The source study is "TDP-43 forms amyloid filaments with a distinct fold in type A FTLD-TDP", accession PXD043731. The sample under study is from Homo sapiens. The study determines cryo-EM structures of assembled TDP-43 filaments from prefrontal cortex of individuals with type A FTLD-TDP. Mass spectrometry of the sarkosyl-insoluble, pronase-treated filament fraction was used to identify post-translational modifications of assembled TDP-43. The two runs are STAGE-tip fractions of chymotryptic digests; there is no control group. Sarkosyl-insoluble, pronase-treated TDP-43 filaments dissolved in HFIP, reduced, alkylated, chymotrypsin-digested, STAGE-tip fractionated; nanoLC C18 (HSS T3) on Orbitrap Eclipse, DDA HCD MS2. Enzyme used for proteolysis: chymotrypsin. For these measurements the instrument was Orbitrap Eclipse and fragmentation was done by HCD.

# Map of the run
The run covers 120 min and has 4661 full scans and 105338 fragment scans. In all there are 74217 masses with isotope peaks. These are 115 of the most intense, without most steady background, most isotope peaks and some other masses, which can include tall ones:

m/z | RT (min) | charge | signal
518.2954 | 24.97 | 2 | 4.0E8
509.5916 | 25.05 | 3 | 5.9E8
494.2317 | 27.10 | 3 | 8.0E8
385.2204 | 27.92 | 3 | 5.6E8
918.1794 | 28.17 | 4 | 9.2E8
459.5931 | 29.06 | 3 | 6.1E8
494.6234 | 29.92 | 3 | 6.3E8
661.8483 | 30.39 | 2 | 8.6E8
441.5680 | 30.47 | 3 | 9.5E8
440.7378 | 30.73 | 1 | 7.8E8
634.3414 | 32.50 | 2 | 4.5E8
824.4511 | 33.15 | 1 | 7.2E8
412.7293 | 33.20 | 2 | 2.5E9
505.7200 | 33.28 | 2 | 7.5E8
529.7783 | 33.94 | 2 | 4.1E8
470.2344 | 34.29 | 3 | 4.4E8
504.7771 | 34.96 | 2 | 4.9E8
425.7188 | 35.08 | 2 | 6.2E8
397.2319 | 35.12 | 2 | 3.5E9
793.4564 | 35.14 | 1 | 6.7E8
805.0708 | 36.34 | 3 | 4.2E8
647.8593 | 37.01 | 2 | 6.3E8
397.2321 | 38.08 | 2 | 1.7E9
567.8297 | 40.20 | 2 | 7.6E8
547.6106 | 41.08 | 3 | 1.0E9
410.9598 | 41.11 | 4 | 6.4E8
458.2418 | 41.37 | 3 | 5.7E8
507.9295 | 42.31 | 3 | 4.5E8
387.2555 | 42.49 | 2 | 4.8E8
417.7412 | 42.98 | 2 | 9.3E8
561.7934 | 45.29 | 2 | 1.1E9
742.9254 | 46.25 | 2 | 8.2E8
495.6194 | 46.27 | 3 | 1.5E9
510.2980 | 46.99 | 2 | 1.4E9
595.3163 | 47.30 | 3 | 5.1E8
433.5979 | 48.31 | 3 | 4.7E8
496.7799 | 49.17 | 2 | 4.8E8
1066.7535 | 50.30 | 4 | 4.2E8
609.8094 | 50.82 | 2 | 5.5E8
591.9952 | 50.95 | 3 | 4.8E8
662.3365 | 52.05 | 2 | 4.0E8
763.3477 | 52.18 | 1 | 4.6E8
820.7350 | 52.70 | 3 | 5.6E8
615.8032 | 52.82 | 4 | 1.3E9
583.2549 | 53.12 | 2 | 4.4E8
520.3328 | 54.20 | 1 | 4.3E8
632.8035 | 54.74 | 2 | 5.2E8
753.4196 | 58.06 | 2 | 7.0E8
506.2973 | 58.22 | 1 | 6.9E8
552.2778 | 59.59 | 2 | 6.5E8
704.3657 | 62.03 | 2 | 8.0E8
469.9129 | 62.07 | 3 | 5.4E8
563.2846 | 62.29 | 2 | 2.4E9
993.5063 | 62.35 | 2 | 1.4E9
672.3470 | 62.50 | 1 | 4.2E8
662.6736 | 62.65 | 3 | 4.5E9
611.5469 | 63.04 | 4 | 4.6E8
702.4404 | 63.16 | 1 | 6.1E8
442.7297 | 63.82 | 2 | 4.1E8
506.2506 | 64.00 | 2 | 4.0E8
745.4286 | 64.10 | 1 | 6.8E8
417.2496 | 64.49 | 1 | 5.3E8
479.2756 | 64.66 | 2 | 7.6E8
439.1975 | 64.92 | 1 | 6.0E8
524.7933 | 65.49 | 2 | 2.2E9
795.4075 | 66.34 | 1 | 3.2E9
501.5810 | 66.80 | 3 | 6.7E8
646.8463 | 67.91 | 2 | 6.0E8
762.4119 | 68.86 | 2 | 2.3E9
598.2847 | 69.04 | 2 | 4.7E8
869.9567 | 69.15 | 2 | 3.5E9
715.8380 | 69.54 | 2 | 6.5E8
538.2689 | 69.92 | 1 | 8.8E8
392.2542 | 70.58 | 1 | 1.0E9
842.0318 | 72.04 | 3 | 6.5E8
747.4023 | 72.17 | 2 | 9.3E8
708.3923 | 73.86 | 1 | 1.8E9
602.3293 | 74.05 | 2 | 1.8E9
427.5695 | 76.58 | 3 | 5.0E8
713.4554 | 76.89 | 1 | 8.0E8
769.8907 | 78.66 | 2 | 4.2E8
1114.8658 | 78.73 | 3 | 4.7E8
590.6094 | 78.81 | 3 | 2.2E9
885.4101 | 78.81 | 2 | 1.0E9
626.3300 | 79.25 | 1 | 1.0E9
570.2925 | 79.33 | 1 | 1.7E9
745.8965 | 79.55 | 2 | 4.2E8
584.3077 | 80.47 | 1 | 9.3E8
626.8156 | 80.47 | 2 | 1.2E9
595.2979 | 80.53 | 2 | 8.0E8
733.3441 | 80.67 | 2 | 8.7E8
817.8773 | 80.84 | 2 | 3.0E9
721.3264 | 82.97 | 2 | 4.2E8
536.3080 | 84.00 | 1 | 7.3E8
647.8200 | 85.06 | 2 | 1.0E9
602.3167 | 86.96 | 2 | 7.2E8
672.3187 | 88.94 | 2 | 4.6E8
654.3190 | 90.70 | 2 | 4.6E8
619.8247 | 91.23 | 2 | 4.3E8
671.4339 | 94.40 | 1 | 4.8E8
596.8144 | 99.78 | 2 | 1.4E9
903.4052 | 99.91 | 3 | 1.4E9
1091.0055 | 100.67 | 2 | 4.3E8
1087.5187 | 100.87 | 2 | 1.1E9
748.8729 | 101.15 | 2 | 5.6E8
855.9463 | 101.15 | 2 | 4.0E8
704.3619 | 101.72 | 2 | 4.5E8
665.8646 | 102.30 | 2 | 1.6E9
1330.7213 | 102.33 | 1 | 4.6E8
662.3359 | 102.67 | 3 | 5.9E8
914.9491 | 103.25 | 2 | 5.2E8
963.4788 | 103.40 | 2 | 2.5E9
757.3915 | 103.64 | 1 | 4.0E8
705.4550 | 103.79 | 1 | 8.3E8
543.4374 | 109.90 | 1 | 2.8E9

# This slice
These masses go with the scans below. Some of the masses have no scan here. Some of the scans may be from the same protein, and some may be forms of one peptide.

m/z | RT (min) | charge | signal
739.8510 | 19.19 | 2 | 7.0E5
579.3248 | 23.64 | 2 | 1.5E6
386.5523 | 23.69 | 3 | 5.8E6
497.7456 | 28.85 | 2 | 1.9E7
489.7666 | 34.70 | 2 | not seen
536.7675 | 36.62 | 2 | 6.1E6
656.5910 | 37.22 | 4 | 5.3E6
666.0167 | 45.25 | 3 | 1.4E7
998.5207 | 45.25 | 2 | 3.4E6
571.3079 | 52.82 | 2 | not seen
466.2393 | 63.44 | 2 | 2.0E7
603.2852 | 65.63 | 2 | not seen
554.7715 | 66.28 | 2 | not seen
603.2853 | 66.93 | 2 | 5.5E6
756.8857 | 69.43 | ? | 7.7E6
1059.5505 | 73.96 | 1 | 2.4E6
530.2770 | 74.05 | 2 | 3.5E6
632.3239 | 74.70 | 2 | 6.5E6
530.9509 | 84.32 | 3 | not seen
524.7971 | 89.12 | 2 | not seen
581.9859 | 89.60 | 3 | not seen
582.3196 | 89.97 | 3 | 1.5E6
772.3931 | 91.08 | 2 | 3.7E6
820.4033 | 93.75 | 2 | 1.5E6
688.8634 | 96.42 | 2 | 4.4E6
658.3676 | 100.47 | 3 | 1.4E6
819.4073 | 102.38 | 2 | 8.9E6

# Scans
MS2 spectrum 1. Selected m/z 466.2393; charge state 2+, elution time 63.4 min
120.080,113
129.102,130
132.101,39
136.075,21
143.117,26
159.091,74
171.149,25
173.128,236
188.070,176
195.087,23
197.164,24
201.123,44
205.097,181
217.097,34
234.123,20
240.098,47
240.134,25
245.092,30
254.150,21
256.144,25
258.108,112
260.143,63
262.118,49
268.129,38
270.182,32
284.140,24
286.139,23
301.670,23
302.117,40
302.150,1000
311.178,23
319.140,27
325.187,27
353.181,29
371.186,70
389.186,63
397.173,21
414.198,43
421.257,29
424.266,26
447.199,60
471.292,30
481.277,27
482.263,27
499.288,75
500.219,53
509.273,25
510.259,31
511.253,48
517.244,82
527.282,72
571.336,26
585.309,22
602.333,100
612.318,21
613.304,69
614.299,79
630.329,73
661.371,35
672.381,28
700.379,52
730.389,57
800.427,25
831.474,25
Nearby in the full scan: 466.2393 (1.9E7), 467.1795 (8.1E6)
Matched peaks:
  205.097 y1+
  302.150 y2+
  800.427 y6+
  260.143 b2+
  389.186 b3+
  517.244 b4+
  630.329 b5+
  284.140 y2-H2O+
  500.219 b4-NH3+
  612.318 b5-H2O+
  613.304 b5-NH3+
  602.333 a5+
  240.098 internal-EQ-H2O
  258.108 internal-EQ
  499.288 internal-KEQI
  159.091 imm. W
Peptide: MKEQIPW
Conf.: 99%
From: Unconventional myosin-Va (MYO5A, Q9Y4I1) (or a close relative)

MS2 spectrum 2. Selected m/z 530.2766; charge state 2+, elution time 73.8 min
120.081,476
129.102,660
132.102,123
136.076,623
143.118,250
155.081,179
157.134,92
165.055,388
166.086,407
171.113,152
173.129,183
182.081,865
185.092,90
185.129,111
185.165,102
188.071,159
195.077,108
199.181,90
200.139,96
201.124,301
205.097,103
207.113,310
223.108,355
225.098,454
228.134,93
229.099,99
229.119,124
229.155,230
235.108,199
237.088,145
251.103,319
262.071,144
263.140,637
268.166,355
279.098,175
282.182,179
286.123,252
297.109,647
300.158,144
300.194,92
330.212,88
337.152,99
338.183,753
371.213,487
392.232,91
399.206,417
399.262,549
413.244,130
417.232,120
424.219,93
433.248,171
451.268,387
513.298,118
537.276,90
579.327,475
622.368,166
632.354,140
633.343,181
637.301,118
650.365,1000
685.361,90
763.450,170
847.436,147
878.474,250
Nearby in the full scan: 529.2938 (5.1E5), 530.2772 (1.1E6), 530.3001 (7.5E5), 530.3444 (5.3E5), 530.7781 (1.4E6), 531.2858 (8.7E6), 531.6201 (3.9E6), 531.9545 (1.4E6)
Matched peaks:
  182.081 y1+
  297.109 y2+
  225.098 b2+
  338.183 b3+
  451.268 b4+
  579.327 b5+
  650.365 b6+
  763.450 b7+
  878.474 b8+
  279.098 y2-H2O+
  632.354 b6-H2O+
  633.343 b6-NH3+
  622.368 a6+
  300.158 internal-ALD
  136.076 imm. Y
Peptide: SHLLQALDY
Conf.: 99%
From: Aspartate--tRNA ligase, mitochondrial (DARS2, Q6PI48)

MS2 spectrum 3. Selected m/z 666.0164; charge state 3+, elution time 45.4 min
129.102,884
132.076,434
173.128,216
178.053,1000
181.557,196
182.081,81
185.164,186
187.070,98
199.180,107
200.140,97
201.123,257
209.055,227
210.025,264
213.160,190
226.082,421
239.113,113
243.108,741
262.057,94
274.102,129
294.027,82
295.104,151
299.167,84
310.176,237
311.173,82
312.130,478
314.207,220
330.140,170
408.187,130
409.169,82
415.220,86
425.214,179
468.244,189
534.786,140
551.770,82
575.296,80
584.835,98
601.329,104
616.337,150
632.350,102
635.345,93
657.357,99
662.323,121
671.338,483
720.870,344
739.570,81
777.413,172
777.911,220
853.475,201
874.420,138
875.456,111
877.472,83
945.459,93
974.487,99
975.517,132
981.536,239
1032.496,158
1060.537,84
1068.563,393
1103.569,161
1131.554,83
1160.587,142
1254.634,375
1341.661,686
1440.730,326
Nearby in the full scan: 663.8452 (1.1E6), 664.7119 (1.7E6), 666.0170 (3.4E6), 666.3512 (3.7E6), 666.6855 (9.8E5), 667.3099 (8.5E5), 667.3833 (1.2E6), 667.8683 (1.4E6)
Matched peaks:
  182.081 y1+
  310.176 y2+
  468.244 y4+
  853.475 y8+
  981.536 y10+
  1068.563 y11+
  534.786 y11++
  1254.634 y13+
  1341.661 y14+
  671.338 y14++
  1440.730 y15+
  720.870 y15++
  777.413 y16++
  877.472 y18++
  243.108 b2+
  330.140 b3+
  662.323 y14-H2O++
  226.082 b2-NH3+
  312.130 b3-H2O+
  425.214 b4-H2O+
  173.128 internal-SI-CO
  185.164 internal-IV-CO
  187.070 internal-GE
  200.140 internal-AK
  201.123 internal-SI
  213.160 internal-IV
  274.102 internal-SGE
  314.207 internal-SII
  777.911 y16++ 13C
Peptide: NQSIIVSGESGAGKTVSAKY
Conf.: 99%
From: Unconventional myosin-Va (MYO5A, Q9Y4I1) (or a close relative)

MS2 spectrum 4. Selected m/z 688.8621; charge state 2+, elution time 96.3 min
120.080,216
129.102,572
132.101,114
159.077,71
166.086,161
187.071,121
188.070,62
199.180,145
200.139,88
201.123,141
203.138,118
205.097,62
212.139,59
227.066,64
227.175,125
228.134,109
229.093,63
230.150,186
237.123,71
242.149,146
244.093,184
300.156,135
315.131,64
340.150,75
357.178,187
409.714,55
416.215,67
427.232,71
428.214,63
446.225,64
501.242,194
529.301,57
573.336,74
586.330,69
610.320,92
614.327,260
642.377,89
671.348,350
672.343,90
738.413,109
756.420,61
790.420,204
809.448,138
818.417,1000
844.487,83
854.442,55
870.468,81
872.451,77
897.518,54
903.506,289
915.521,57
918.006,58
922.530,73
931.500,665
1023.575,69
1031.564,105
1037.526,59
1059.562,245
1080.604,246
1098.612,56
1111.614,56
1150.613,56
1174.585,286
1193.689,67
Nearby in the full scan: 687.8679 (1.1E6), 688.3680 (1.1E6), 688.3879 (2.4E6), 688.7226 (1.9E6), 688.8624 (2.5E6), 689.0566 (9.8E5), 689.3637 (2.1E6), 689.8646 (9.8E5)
Matched peaks:
  132.101 y1+
  203.138 y2+
  446.225 y4+
  501.242 b4+
  614.327 b5+
  671.348 b6+
  818.417 b7+
  409.714 b7++
  931.500 b8+
  1059.562 b9+
  1174.585 b10+
  300.156 y3-H2O+
  428.214 y4-H2O+
  586.330 a5+
  790.420 a7+
  903.506 a8+
  1031.564 a9+
  159.077 internal-DA-CO
  187.071 internal-DA
  205.097 internal-GF
  242.149 internal-LQ
  244.093 internal-QD
  315.131 internal-QDA
  357.178 internal-LQD
  120.080 imm. F
Peptide: RNTEIGFLQDAL
Conf.: 99%
From: Aspartate--tRNA ligase, mitochondrial (DARS2, Q6PI48)

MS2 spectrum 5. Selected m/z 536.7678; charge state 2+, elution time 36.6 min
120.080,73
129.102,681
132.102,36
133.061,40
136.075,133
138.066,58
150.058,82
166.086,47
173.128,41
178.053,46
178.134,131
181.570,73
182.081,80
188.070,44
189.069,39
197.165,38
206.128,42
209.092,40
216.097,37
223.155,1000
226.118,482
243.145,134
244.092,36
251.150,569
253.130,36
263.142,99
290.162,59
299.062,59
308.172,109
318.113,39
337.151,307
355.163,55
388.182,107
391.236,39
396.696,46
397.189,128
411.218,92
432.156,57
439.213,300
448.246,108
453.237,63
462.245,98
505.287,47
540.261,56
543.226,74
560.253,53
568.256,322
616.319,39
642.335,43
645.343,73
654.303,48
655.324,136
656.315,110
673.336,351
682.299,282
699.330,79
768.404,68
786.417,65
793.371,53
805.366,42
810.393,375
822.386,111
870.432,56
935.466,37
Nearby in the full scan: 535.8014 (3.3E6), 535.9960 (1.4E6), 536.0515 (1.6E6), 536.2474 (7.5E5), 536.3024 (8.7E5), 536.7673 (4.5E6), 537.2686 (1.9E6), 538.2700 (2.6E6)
Matched peaks:
  150.058 y1+
  263.142 y2+
  391.236 y3+
  822.386 y7+
  935.466 y8+
  251.150 b2+
  308.172 b3+
  439.213 b4+
  568.256 b5+
  682.299 b6+
  810.393 b7+
  462.245 b8++
  805.366 y7-NH3+
  290.162 b3-H2O+
  793.371 b7-NH3+
  396.696 b7-H2O++
  397.189 b7-NH3++
  453.237 b8-H2O++
  223.155 a2+
  411.218 a4+
  540.261 a5+
  654.303 a6+
  189.069 internal-GM
  216.097 internal-EN-CO
  243.145 internal-NK
  244.092 internal-EN
  318.113 internal-GME
  432.156 internal-GMEN
Peptide: HIGMENKIM
Conf.: 99%
From: Unconventional myosin-Va (MYO5A, Q9Y4I1)

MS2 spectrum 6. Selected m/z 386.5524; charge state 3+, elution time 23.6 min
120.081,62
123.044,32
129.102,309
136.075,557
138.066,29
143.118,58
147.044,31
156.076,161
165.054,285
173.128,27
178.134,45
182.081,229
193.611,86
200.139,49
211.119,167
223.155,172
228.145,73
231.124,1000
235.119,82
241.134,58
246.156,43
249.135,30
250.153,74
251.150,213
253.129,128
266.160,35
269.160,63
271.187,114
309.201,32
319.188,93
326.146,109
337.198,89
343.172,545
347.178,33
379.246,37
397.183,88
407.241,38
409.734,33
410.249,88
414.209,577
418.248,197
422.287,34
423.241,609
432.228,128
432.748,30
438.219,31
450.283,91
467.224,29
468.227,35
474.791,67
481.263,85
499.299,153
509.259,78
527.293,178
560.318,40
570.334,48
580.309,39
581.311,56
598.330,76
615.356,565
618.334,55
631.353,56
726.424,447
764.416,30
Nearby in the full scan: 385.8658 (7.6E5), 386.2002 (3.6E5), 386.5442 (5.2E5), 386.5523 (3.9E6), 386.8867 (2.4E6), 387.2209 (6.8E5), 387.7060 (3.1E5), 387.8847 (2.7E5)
Matched peaks:
  182.081 y1+
  432.228 y3+
  560.318 y4+
  631.353 y5+
  228.145 b2+
  343.172 b3+
  414.209 b4+
  527.293 b5+
  598.330 b6+
  726.424 b7+
  211.119 b2-NH3+
  326.146 b3-NH3+
  397.183 b4-NH3+
  423.241 b8-H2O++
  499.299 a5+
  570.334 a6+
  200.139 internal-AK
  223.155 internal-HI-CO
  251.150 internal-HI
  266.160 internal-KH
  337.198 internal-AKH
  379.246 internal-KHI
  450.283 internal-LAKH
  136.075 imm. Y
Peptide: ARDALAKHIY
Conf.: 99%
From: Unconventional myosin-Va (MYO5A, Q9Y4I1)

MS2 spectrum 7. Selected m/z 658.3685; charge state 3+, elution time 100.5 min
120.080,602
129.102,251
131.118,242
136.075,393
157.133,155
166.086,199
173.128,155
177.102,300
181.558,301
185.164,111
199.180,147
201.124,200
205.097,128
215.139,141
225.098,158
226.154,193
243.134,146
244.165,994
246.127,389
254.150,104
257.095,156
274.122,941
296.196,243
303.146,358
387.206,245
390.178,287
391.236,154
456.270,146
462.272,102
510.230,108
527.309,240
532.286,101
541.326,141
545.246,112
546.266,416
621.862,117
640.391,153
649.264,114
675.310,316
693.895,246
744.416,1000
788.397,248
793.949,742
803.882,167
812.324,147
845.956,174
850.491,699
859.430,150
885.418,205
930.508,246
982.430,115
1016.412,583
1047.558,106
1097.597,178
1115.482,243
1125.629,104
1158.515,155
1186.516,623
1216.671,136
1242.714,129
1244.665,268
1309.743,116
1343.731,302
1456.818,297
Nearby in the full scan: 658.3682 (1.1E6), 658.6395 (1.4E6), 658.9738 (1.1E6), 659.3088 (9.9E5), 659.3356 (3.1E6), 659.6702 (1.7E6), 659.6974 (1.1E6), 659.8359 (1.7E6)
Matched peaks:
  244.165 y2+
  391.236 y3+
  462.272 y4+
  1242.714 y11+
  621.862 y11++
  693.895 y13++
  744.416 y14++
  793.949 y15++
  850.491 y16++
  930.508 y17++
  274.122 b2+
  387.206 b3+
  129.102 y1-H2O+
  226.154 y2-H2O+
  246.127 a2+
  120.080 imm. F
Peptide: IC[+57.0215]LVTGSPSIRDVIAFPK
Conf.: 99%
From: Aspartate--tRNA ligase, mitochondrial (DARS2, Q6PI48)

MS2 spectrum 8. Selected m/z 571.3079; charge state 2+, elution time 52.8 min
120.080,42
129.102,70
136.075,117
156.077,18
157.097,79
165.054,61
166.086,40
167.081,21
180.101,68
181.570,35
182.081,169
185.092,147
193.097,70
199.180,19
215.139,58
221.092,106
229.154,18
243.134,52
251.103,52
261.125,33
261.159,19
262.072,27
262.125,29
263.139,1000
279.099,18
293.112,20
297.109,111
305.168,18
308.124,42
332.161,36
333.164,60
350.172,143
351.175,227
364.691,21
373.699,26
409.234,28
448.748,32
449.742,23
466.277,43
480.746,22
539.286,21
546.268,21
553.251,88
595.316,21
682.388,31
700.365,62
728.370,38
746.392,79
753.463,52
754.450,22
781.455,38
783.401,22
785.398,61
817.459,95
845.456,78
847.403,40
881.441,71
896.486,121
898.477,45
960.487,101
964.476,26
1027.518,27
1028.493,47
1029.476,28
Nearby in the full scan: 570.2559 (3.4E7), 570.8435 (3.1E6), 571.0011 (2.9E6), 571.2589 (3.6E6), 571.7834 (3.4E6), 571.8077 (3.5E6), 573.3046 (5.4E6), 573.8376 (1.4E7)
Matched peaks:
  182.081 y1+
  466.277 y3+
  728.370 y5+
  364.691 y5++
  785.398 y6+
  898.477 y7+
  449.742 y7++
  1027.518 y8+
  243.134 b2+
  215.139 a2+
  120.080 imm. F
  136.075 imm. Y
Peptide: IEIGFDKRY with an M+1 precursor
Conf.: 95%
From: Unconventional myosin-Va (MYO5A, Q9Y4I1)

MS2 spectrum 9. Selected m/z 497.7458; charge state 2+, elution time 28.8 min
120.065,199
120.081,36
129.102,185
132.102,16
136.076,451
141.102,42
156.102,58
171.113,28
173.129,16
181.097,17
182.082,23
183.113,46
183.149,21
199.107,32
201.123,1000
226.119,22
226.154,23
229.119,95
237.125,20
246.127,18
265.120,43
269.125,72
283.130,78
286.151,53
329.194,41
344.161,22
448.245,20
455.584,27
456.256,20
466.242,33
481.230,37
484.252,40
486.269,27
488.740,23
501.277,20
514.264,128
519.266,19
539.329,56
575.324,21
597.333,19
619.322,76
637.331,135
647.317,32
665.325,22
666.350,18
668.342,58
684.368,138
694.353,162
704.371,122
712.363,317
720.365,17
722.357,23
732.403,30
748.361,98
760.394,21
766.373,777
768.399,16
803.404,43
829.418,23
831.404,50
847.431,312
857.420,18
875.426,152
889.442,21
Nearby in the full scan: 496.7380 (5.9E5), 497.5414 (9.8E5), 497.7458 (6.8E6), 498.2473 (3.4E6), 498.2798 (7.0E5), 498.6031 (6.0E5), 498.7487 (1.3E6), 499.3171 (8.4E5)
Matched peaks:
  182.082 y1+
  481.230 y4+
  637.331 y5+
  766.373 y6+
  229.119 b2+
  514.264 b4+
  684.368 b6+
  619.322 y5-H2O+
  748.361 y6-H2O+
  201.123 a2+
  486.269 a4+
  488.740 parent-H2O++
  171.113 internal-GL
  286.151 internal-ER
  456.256 internal-ERGL
  136.076 imm. Y
Peptide: VEERGLEY
Conf.: 55%
Alternatives: VEERSFVE (prob. 40%)
More than one peptide fits the precursor and some of the fragments.
From: Rho GTPase-activating protein 21 (ARHGAP21, Q5T5U3), if the peptide is right

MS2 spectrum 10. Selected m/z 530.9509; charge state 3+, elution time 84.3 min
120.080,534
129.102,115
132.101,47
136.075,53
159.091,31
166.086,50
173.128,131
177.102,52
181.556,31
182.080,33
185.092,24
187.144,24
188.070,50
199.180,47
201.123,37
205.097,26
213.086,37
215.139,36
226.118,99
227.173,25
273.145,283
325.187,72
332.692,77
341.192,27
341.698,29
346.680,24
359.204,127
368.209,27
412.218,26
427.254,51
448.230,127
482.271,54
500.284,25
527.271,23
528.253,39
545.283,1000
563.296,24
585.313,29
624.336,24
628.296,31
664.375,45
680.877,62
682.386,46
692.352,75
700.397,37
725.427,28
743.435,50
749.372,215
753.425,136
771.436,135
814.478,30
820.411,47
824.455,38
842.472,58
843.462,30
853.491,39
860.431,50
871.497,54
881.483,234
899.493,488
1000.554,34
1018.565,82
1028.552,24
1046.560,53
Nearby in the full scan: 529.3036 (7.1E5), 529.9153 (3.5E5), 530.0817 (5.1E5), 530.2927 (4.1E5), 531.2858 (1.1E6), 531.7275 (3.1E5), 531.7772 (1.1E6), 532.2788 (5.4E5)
Matched peaks:
  205.097 y1+
  448.230 y3+
  545.283 y4+
  273.145 y4++
  692.352 y5+
  346.680 y5++
  749.372 y6+
  820.411 y7+
  624.336 y11++
  680.877 y12++
  500.284 b4+
  700.397 b6+
  771.436 b7+
  842.472 b8+
  899.493 b9+
  1046.560 b10+
  527.271 y4-H2O+
  528.253 y4-NH3+
  213.086 b2-H2O+
  482.271 b4-H2O+
  682.386 b6-H2O+
  341.698 b6-H2O++
  753.425 b7-H2O+
  824.455 b8-H2O+
  881.483 b9-H2O+
  1028.552 b10-H2O+
  743.435 a7+
  814.478 a8+
  871.497 a9+
  1018.565 a10+
  173.128 internal-IS-CO
  185.092 internal-PS
  187.144 internal-TI-CO
  201.123 internal-IS
  215.139 internal-TI
  341.192 internal-PSR
  120.080 imm. F
  159.091 imm. W
Peptide: ETIRISAAGFPSRW
Conf.: 99%
From: Unconventional myosin-Va (MYO5A, Q9Y4I1)

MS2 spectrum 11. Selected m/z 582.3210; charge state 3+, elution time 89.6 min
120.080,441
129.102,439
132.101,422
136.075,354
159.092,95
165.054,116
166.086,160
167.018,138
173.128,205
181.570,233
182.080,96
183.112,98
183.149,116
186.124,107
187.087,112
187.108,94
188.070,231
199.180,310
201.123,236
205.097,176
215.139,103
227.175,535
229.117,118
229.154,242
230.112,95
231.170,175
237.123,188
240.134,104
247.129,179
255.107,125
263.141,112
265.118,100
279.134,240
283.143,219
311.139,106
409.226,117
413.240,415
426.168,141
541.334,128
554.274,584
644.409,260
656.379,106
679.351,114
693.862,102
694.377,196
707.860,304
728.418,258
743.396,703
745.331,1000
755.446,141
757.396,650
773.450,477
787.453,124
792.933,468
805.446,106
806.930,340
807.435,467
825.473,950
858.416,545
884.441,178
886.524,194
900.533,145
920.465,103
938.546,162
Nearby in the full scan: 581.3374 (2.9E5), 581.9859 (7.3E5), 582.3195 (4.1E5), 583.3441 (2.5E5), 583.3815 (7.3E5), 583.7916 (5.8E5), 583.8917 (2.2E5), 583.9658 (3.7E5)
Matched peaks:
  132.101 y1+
  231.170 y2+
  644.409 y6+
  773.450 y7+
  886.524 y8+
  745.331 b6+
  858.416 b7+
  679.351 b11++
  707.860 b12++
  757.396 b13++
  806.930 b14++
  755.446 y7-H2O+
  413.240 internal-ADLL
  807.435 b14++ 13C
Peptide: RLEC[+57.0215]ADLLETRGVVL with an M+1 precursor
Conf.: 99%
From: Aspartate--tRNA ligase, mitochondrial (DARS2, Q6PI48)

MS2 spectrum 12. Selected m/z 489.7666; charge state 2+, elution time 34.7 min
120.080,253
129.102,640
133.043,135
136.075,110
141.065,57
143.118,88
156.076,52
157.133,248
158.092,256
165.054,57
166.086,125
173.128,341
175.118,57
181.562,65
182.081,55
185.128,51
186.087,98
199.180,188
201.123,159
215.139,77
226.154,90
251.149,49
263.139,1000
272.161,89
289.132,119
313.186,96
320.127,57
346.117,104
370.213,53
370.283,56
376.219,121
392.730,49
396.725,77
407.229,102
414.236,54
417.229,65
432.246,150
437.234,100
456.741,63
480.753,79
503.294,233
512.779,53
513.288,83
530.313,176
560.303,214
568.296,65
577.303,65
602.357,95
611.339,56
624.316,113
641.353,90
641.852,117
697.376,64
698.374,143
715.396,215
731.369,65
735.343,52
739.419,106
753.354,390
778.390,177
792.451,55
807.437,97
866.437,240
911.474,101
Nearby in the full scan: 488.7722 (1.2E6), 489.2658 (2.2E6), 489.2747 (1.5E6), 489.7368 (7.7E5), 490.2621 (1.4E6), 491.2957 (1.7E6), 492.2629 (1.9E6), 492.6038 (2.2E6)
Matched peaks:
  166.086 y1+
  263.139 y2+
  376.219 y3+
  396.725 y6++
  432.246 y7++
  186.087 b2+
  346.117 b3+
  715.396 b6+
  697.376 b6-H2O+
  158.092 a2+
  480.753 parent-NH3++
  370.283 internal-KKL
  417.229 internal-C[+57.0215]KK
  530.313 internal-C[+57.0215]KKL
  120.080 imm. F
  133.043 imm. C(cam)
  698.374 b6-H2O+ 13C
Peptide: NAC[+57.0215]KKLPF with an M+1 precursor
Conf.: 99%
From: Aspartate--tRNA ligase, mitochondrial (DARS2, Q6PI48)

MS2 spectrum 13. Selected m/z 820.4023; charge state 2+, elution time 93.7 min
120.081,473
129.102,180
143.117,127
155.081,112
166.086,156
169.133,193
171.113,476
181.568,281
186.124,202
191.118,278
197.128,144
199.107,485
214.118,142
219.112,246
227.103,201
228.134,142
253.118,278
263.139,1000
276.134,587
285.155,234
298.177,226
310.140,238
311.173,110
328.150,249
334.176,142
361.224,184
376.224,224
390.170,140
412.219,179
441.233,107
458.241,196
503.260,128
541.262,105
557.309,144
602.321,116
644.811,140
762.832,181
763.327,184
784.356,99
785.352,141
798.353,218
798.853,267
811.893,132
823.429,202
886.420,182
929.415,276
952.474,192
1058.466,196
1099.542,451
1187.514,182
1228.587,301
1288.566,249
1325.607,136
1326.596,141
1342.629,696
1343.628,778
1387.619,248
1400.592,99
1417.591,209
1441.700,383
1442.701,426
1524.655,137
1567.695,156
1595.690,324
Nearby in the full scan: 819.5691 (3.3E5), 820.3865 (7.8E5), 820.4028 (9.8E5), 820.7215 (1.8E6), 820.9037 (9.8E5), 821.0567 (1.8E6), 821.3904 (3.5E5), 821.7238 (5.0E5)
Matched peaks:
  166.086 y1+
  253.118 y2+
  823.429 y7+
  952.474 y8+
  1099.542 y9+
  1228.587 y10+
  1342.629 y11+
  1441.700 y12+
  199.107 b2+
  298.177 b3+
  412.219 b4+
  541.262 b5+
  644.811 b11++
  334.176 y3-H2O+
  1325.607 y11-NH3+
  171.113 a2+
  811.893 parent-NH3++
  311.173 internal-PVN
  120.081 imm. F
  1343.628 y11+ 13C
  1442.701 y12+ 13C
Peptide: TPVNEFEERVSVSF
Conf.: 99%
From: Unconventional myosin-Va (MYO5A, Q9Y4I1)

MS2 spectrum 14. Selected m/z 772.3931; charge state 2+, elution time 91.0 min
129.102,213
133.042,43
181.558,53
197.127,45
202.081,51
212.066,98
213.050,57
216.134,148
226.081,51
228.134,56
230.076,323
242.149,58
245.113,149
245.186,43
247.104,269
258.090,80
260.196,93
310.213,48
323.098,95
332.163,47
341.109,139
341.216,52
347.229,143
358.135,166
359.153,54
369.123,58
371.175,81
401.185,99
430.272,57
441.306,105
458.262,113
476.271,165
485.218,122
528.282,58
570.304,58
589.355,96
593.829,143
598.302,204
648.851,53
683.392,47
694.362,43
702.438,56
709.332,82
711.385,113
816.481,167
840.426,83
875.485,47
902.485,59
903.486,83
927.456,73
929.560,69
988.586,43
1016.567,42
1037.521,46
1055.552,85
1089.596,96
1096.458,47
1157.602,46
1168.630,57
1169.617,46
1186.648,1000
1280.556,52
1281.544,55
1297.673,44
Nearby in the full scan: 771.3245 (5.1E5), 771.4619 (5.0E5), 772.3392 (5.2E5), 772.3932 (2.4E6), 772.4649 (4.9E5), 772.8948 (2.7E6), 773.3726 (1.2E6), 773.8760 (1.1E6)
Matched peaks:
  260.196 y2+
  347.229 y3+
  476.271 y4+
  589.355 y5+
  702.438 y6+
  816.481 y7+
  929.560 y8+
  1089.596 y9+
  1186.648 y10+
  593.829 y10++
  230.076 b2+
  358.135 b3+
  458.262 y4-H2O+
  1168.630 y10-H2O+
  1169.617 y10-NH3+
  1297.673 y11-NH3+
  648.851 y11-H2O++
  212.066 b2-H2O+
  213.050 b2-NH3+
  341.109 b3-NH3+
  202.081 a2+
  216.134 internal-SK
  228.134 internal-IN
  258.090 internal-PC[+57.0215]
  341.216 internal-INL
  371.175 internal-PC[+57.0215]I
  485.218 internal-PC[+57.0215]IN
  598.302 internal-PC[+57.0215]INL
  711.385 internal-PC[+57.0215]INLI
  133.042 imm. C(cam)
Peptide: DNQPC[+57.0215]INLIESKL
Conf.: 99%
From: Unconventional myosin-Va (MYO5A, Q9Y4I1)

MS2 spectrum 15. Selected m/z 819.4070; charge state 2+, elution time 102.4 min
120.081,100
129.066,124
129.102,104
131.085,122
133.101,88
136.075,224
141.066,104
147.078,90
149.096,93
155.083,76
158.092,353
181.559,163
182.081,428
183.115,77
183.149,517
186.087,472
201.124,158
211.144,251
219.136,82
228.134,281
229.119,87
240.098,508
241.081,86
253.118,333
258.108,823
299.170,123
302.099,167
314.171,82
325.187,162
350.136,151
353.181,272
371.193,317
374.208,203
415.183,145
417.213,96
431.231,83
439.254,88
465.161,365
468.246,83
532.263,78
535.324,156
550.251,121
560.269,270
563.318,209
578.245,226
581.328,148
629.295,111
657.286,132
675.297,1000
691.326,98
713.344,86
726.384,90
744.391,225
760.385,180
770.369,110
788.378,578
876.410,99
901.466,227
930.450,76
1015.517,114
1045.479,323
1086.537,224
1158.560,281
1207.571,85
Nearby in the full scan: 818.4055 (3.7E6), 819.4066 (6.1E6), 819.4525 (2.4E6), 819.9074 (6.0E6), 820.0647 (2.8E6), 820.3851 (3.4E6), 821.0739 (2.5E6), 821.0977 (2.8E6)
Matched peaks:
  182.081 y1+
  253.118 y2+
  258.108 b2+
  371.193 b3+
  468.246 b4+
  581.328 b5+
  744.391 b6+
  930.450 b8+
  1045.479 b9+
  1158.560 b10+
  350.136 y3-NH3+
  691.326 y6-NH3+
  876.410 y8-H2O+
  240.098 b2-H2O+
  241.081 b2-NH3+
  353.181 b3-H2O+
  563.318 b5-H2O+
  726.384 b6-H2O+
  299.170 internal-INA
  302.099 internal-GED
  374.208 internal-PIY
  415.183 internal-GEDI
  431.231 internal-PIYG
  465.161 internal-YGED
  560.269 internal-PIYGE
  675.297 internal-PIYGED
  136.075 imm. Y
Peptide: EQLPIYGEDIINAY
Conf.: 99%
From: Unconventional myosin-Va (MYO5A, Q9Y4I1)

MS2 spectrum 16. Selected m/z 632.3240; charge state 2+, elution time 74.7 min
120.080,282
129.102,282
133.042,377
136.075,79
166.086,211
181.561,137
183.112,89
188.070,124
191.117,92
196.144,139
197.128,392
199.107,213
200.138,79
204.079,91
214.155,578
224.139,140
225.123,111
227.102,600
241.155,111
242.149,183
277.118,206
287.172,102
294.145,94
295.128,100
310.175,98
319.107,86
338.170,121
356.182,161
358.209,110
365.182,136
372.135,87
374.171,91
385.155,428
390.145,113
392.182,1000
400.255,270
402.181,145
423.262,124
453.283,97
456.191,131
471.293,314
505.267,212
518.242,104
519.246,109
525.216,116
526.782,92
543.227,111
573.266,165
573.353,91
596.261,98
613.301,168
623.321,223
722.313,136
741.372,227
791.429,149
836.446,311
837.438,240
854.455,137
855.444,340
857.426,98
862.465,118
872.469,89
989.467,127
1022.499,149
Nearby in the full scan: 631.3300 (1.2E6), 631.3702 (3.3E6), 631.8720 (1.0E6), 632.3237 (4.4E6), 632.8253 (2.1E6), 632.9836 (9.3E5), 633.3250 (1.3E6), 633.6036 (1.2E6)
Matched peaks:
  166.086 y1+
  295.128 y2+
  392.182 y3+
  505.267 y4+
  791.429 y7+
  862.465 y8+
  1022.499 y9+
  242.149 b2+
  402.181 b3+
  872.469 b8+
  277.118 y2-H2O+
  374.171 y3-H2O+
  224.139 b2-H2O+
  225.123 b2-NH3+
  385.155 b3-NH3+
  456.191 b4-NH3+
  543.227 b5-NH3+
  741.372 b7-H2O+
  854.455 b8-H2O+
  855.444 b8-NH3+
  214.155 a2+
  623.321 parent-H2O++
  199.107 internal-PE-CO
  200.138 internal-AK
  227.102 internal-PE
  287.172 internal-SAK
  319.107 internal-C[+57.0215]AS
  358.209 internal-ASAK
  390.145 internal-C[+57.0215]ASA
  400.255 internal-SAKL
  120.080 imm. F
  133.042 imm. C(cam)
Peptide: QLC[+57.0215]ASAKLPEF
Conf.: 99%
From: Unconventional myosin-Va (MYO5A, Q9Y4I1)

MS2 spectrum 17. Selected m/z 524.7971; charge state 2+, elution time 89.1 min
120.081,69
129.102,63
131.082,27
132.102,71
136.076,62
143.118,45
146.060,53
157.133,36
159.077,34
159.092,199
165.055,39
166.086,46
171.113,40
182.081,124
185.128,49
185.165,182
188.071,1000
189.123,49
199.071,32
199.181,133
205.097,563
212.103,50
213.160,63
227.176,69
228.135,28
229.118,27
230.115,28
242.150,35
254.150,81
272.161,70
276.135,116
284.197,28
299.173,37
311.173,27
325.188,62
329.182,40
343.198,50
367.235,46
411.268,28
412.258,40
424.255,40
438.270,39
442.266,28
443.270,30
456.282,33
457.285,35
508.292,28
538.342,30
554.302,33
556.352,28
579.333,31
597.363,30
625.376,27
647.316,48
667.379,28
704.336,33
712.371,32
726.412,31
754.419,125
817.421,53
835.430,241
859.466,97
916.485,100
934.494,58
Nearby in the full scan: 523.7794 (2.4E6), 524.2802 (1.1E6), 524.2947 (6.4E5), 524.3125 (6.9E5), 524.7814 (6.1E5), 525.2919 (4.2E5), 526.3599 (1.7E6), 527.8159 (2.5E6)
Matched peaks:
  132.102 y1+
  189.123 y2+
  835.430 y7+
  934.494 y8+
  213.160 b2+
  597.363 b5+
  859.466 b7+
  916.485 b8+
  171.113 y2-H2O+
  704.336 y6-H2O+
  817.421 y7-H2O+
  185.165 a2+
  120.081 imm. F
Peptide: LVLRDFDGL with an M+1 precursor
Conf.: 99%
From: Aspartate--tRNA ligase, mitochondrial (DARS2, Q6PI48)

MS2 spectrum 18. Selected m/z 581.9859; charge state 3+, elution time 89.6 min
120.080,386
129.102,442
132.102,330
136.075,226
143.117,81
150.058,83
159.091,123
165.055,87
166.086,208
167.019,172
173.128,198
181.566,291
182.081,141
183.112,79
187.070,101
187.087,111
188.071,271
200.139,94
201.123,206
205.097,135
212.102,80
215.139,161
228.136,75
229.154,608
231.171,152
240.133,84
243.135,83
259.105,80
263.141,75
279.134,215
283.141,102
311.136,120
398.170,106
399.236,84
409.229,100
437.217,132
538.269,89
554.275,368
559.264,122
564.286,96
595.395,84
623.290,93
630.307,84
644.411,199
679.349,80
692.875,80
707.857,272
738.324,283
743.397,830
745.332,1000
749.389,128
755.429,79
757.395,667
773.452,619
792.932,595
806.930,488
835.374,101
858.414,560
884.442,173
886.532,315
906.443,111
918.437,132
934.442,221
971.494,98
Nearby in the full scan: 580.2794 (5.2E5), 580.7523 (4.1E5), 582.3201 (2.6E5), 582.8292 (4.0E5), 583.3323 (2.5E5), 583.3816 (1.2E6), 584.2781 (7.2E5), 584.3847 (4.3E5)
Matched peaks:
  132.102 y1+
  231.171 y2+
  644.411 y6+
  773.452 y7+
  886.532 y8+
  399.236 b3+
  559.264 b4+
  630.307 b5+
  745.332 b6+
  858.414 b7+
  971.494 b8+
  679.349 b11++
  707.857 b12++
  757.395 b13++
  806.930 b14++
Peptide: RLEC[+57.0215]ADLLETRGVVL
Conf.: 99%
From: Aspartate--tRNA ligase, mitochondrial (DARS2, Q6PI48)

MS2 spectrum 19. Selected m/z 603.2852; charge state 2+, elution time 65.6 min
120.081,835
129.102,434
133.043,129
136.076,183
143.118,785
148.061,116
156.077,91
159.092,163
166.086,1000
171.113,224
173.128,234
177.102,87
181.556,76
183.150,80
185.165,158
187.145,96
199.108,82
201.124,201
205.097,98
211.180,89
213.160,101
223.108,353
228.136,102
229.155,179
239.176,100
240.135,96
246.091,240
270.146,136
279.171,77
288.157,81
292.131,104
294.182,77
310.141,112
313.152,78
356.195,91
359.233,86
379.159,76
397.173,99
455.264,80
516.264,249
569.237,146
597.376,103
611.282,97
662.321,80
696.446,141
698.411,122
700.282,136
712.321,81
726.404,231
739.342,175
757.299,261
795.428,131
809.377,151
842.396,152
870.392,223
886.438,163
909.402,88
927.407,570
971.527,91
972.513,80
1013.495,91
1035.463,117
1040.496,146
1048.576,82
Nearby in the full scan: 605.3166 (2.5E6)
Matched peaks:
  166.086 y1+
  279.171 y2+
  1035.463 y9+
  171.113 b2+
  611.282 b6+
  739.342 b7+
  870.392 b8+
  927.407 b9+
  1040.496 b10+
  240.135 b3-H2O+
  909.402 b9-H2O+
  143.118 a2+
  120.081 imm. F
Peptide: GISESHQMGIF
Conf.: 99%
From: Unconventional myosin-Va (MYO5A, Q9Y4I1)

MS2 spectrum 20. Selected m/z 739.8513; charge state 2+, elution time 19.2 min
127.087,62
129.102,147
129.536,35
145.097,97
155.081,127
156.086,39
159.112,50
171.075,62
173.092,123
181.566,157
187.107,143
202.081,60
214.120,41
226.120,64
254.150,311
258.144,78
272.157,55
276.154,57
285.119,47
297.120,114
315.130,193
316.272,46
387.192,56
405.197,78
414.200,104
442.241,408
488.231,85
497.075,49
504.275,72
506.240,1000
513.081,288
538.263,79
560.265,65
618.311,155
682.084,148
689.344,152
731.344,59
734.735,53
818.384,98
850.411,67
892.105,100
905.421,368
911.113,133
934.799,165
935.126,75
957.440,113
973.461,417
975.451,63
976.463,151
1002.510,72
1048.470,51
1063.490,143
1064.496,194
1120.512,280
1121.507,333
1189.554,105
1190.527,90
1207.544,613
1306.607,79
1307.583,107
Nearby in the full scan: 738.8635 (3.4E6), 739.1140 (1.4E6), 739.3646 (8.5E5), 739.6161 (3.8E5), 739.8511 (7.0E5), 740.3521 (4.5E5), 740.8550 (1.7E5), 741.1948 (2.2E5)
Matched peaks:
  276.154 y2+
  405.197 y3+
  504.275 y4+
  618.311 y5+
  689.344 y6+
  818.384 y7+
  905.421 y8+
  976.463 y9+
  1063.490 y10+
  1120.512 y11+
  1207.544 y12+
  1306.607 y13+
  173.092 b2+
  272.157 b3+
  975.451 b11+
  129.102 y1-H2O+
  258.144 y2-H2O+
  387.192 y3-H2O+
  1189.554 y12-H2O+
  1190.527 y12-NH3+
  155.081 b2-H2O+
  254.150 b3-H2O+
  957.440 b11-H2O+
  145.097 a2+
  731.344 parent-NH3++
  159.112 internal-VS-CO
  187.107 internal-VS
  214.120 internal-NV
  297.120 internal-EAN-H2O
  315.130 internal-EAN
  414.200 internal-EANV
  156.086 b2-H2O+ 13C
  1121.507 y11+ 13C
Peptide: ATVSGSASEANVEEK
Conf.: 99%
From: Unconventional myosin-Va (MYO5A, Q9Y4I1)

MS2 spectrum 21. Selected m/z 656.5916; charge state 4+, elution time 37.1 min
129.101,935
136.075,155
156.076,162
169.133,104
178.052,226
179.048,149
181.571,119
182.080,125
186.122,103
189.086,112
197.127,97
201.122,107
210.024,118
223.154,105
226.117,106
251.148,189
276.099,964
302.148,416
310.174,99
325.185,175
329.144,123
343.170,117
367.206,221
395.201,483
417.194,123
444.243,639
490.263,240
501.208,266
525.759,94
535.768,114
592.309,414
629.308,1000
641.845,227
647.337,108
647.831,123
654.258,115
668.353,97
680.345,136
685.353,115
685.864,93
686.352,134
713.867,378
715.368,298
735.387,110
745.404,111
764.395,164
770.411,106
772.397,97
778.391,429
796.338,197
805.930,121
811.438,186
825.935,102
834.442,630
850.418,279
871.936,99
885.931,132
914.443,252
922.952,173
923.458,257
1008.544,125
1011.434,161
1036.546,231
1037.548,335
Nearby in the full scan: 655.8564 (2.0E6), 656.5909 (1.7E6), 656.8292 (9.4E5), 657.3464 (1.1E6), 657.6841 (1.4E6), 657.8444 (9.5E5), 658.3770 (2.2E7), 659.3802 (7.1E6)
Matched peaks:
  182.080 y1+
  310.174 y2+
  668.353 y6+
  343.170 b3+
  535.768 b9++
  592.309 b10++
  395.201 b10+++
  641.845 b11++
  685.353 b12++
  713.867 b13++
  778.391 b14++
  850.418 b16++
  885.931 b17++
  914.443 b18++
  686.352 b20+++
  136.075 imm. Y
Peptide: ARDERNQSIIVSGESGAGKTVSAKY
Conf.: 99%
From: Unconventional myosin-Va (MYO5A, Q9Y4I1)

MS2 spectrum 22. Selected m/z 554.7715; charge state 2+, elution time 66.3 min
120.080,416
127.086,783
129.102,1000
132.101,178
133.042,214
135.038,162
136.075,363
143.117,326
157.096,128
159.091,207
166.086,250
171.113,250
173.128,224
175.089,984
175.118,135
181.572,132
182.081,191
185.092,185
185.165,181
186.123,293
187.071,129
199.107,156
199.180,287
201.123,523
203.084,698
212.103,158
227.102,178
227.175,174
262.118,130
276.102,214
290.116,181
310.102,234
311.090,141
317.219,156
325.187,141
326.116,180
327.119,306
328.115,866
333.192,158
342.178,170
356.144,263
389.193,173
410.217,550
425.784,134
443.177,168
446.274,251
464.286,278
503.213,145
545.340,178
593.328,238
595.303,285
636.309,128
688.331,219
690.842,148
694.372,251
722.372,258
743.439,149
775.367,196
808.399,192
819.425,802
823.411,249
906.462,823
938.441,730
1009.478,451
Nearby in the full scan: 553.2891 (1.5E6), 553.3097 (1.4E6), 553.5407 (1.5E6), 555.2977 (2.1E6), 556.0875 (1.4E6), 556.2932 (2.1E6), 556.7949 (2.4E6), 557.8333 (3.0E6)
Matched peaks:
  132.101 y1+
  317.219 y3+
  464.286 y4+
  593.328 y5+
  722.372 y6+
  819.425 y7+
  410.217 y7++
  906.462 y8+
  203.084 b2+
  290.116 b3+
  446.274 y4-H2O+
  175.089 a2+
  333.192 internal-FGK
  356.144 internal-PEE
  443.177 internal-SPEE
  503.213 internal-PEEF
  688.331 internal-PEEFGK
  120.080 imm. F
Peptide: AMSPEEFGKL
Conf.: 99%
From: Dematin (DMTN, Q08495)

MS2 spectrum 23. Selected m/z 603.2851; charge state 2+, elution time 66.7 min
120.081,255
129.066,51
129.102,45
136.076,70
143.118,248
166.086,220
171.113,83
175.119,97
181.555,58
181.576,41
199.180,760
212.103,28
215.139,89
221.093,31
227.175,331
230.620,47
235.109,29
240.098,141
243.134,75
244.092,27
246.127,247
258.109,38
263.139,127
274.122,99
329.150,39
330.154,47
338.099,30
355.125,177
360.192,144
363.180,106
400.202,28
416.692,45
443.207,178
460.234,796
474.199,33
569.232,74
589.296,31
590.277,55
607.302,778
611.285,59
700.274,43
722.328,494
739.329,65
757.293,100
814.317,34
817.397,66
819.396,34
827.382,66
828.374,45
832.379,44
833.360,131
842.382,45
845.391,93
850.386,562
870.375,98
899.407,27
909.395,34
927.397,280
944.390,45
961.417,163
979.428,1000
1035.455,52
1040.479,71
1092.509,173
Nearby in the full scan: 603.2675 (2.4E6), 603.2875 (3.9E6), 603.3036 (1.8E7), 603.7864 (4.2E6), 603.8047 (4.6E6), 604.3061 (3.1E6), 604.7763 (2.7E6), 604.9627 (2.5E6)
Same precursor as scan 19. Recurring here: that scan's b2+, b6+, b7+, b8+, b9+, b10+, y1+ and y9+.
Matched peaks:
  166.086 y1+
  1035.455 y9+
  171.113 b2+
  611.285 b6+
  739.329 b7+
  870.375 b8+
  927.397 b9+
  1040.479 b10+
  909.395 b9-H2O+
  143.118 a2+
  842.382 a8+
  899.407 a9+
  120.081 imm. F
Peptide: GISESHQMGIF
Conf.: 99%
From: Unconventional myosin-Va (MYO5A, Q9Y4I1)

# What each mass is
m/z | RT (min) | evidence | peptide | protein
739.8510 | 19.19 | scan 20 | ATVSGSASEANVEEK | MYO5A
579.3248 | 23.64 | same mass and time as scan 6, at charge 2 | ARDALAKHIY | MYO5A
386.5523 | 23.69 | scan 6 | ARDALAKHIY | MYO5A
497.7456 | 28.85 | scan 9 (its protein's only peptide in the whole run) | VEERGLEY (uncertain) | ARHGAP21, if the peptide is right (rests on one peptide)
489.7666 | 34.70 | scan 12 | NAC[+57.0215]KKLPF with an M+1 precursor | DARS2
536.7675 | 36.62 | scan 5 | HIGMENKIM | MYO5A
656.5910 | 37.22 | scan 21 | ARDERNQSIIVSGESGAGKTVSAKY | MYO5A
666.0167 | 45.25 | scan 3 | NQSIIVSGESGAGKTVSAKY | MYO5A (or a close relative)
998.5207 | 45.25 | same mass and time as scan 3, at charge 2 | NQSIIVSGESGAGKTVSAKY | MYO5A (or a close relative)
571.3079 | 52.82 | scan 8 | IEIGFDKRY with an M+1 precursor | MYO5A
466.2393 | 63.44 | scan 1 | MKEQIPW | MYO5A (or a close relative)
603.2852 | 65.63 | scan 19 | GISESHQMGIF | MYO5A
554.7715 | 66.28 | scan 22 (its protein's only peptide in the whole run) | AMSPEEFGKL | DMTN (rests on one peptide)
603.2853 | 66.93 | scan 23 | GISESHQMGIF | MYO5A
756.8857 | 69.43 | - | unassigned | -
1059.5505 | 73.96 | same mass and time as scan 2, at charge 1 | SHLLQALDY | DARS2
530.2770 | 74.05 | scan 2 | SHLLQALDY | DARS2
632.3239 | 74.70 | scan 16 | QLC[+57.0215]ASAKLPEF | MYO5A
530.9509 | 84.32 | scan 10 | ETIRISAAGFPSRW | MYO5A
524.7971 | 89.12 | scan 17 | LVLRDFDGL with an M+1 precursor | DARS2
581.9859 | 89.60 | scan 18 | RLEC[+57.0215]ADLLETRGVVL | DARS2
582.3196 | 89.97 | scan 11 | RLEC[+57.0215]ADLLETRGVVL with an M+1 precursor | DARS2
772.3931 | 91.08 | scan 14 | DNQPC[+57.0215]INLIESKL | MYO5A
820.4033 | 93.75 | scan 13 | TPVNEFEERVSVSF | MYO5A
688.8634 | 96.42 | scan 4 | RNTEIGFLQDAL | DARS2
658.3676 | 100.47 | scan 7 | IC[+57.0215]LVTGSPSIRDVIAFPK | DARS2
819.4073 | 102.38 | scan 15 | EQLPIYGEDIINAY | MYO5A

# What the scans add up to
- Scans 1, 3, 5, 6, 8, 10, 13, 14, 15, 16, 19, 20, 21 and 23: 13 peptides of Unconventional myosin-Va (MYO5A, Q9Y4I1). These scans cover residues 114-127, 151-175, 181-195, 224-232, 264-274, 316-326, 399-408, 478-484, 491-503, 688-701, 922-930 and 1787-1800 of its 1855 residues. 2 of the peptides could also come from a close relative.
- Scans 2, 4, 7, 11, 12, 17 and 18: 6 peptides of Aspartate--tRNA ligase, mitochondrial (DARS2, Q6PI48). These scans cover residues 81-89, 150-157, 349-360, 456-470, 565-573 and 589-606 of its 645 residues.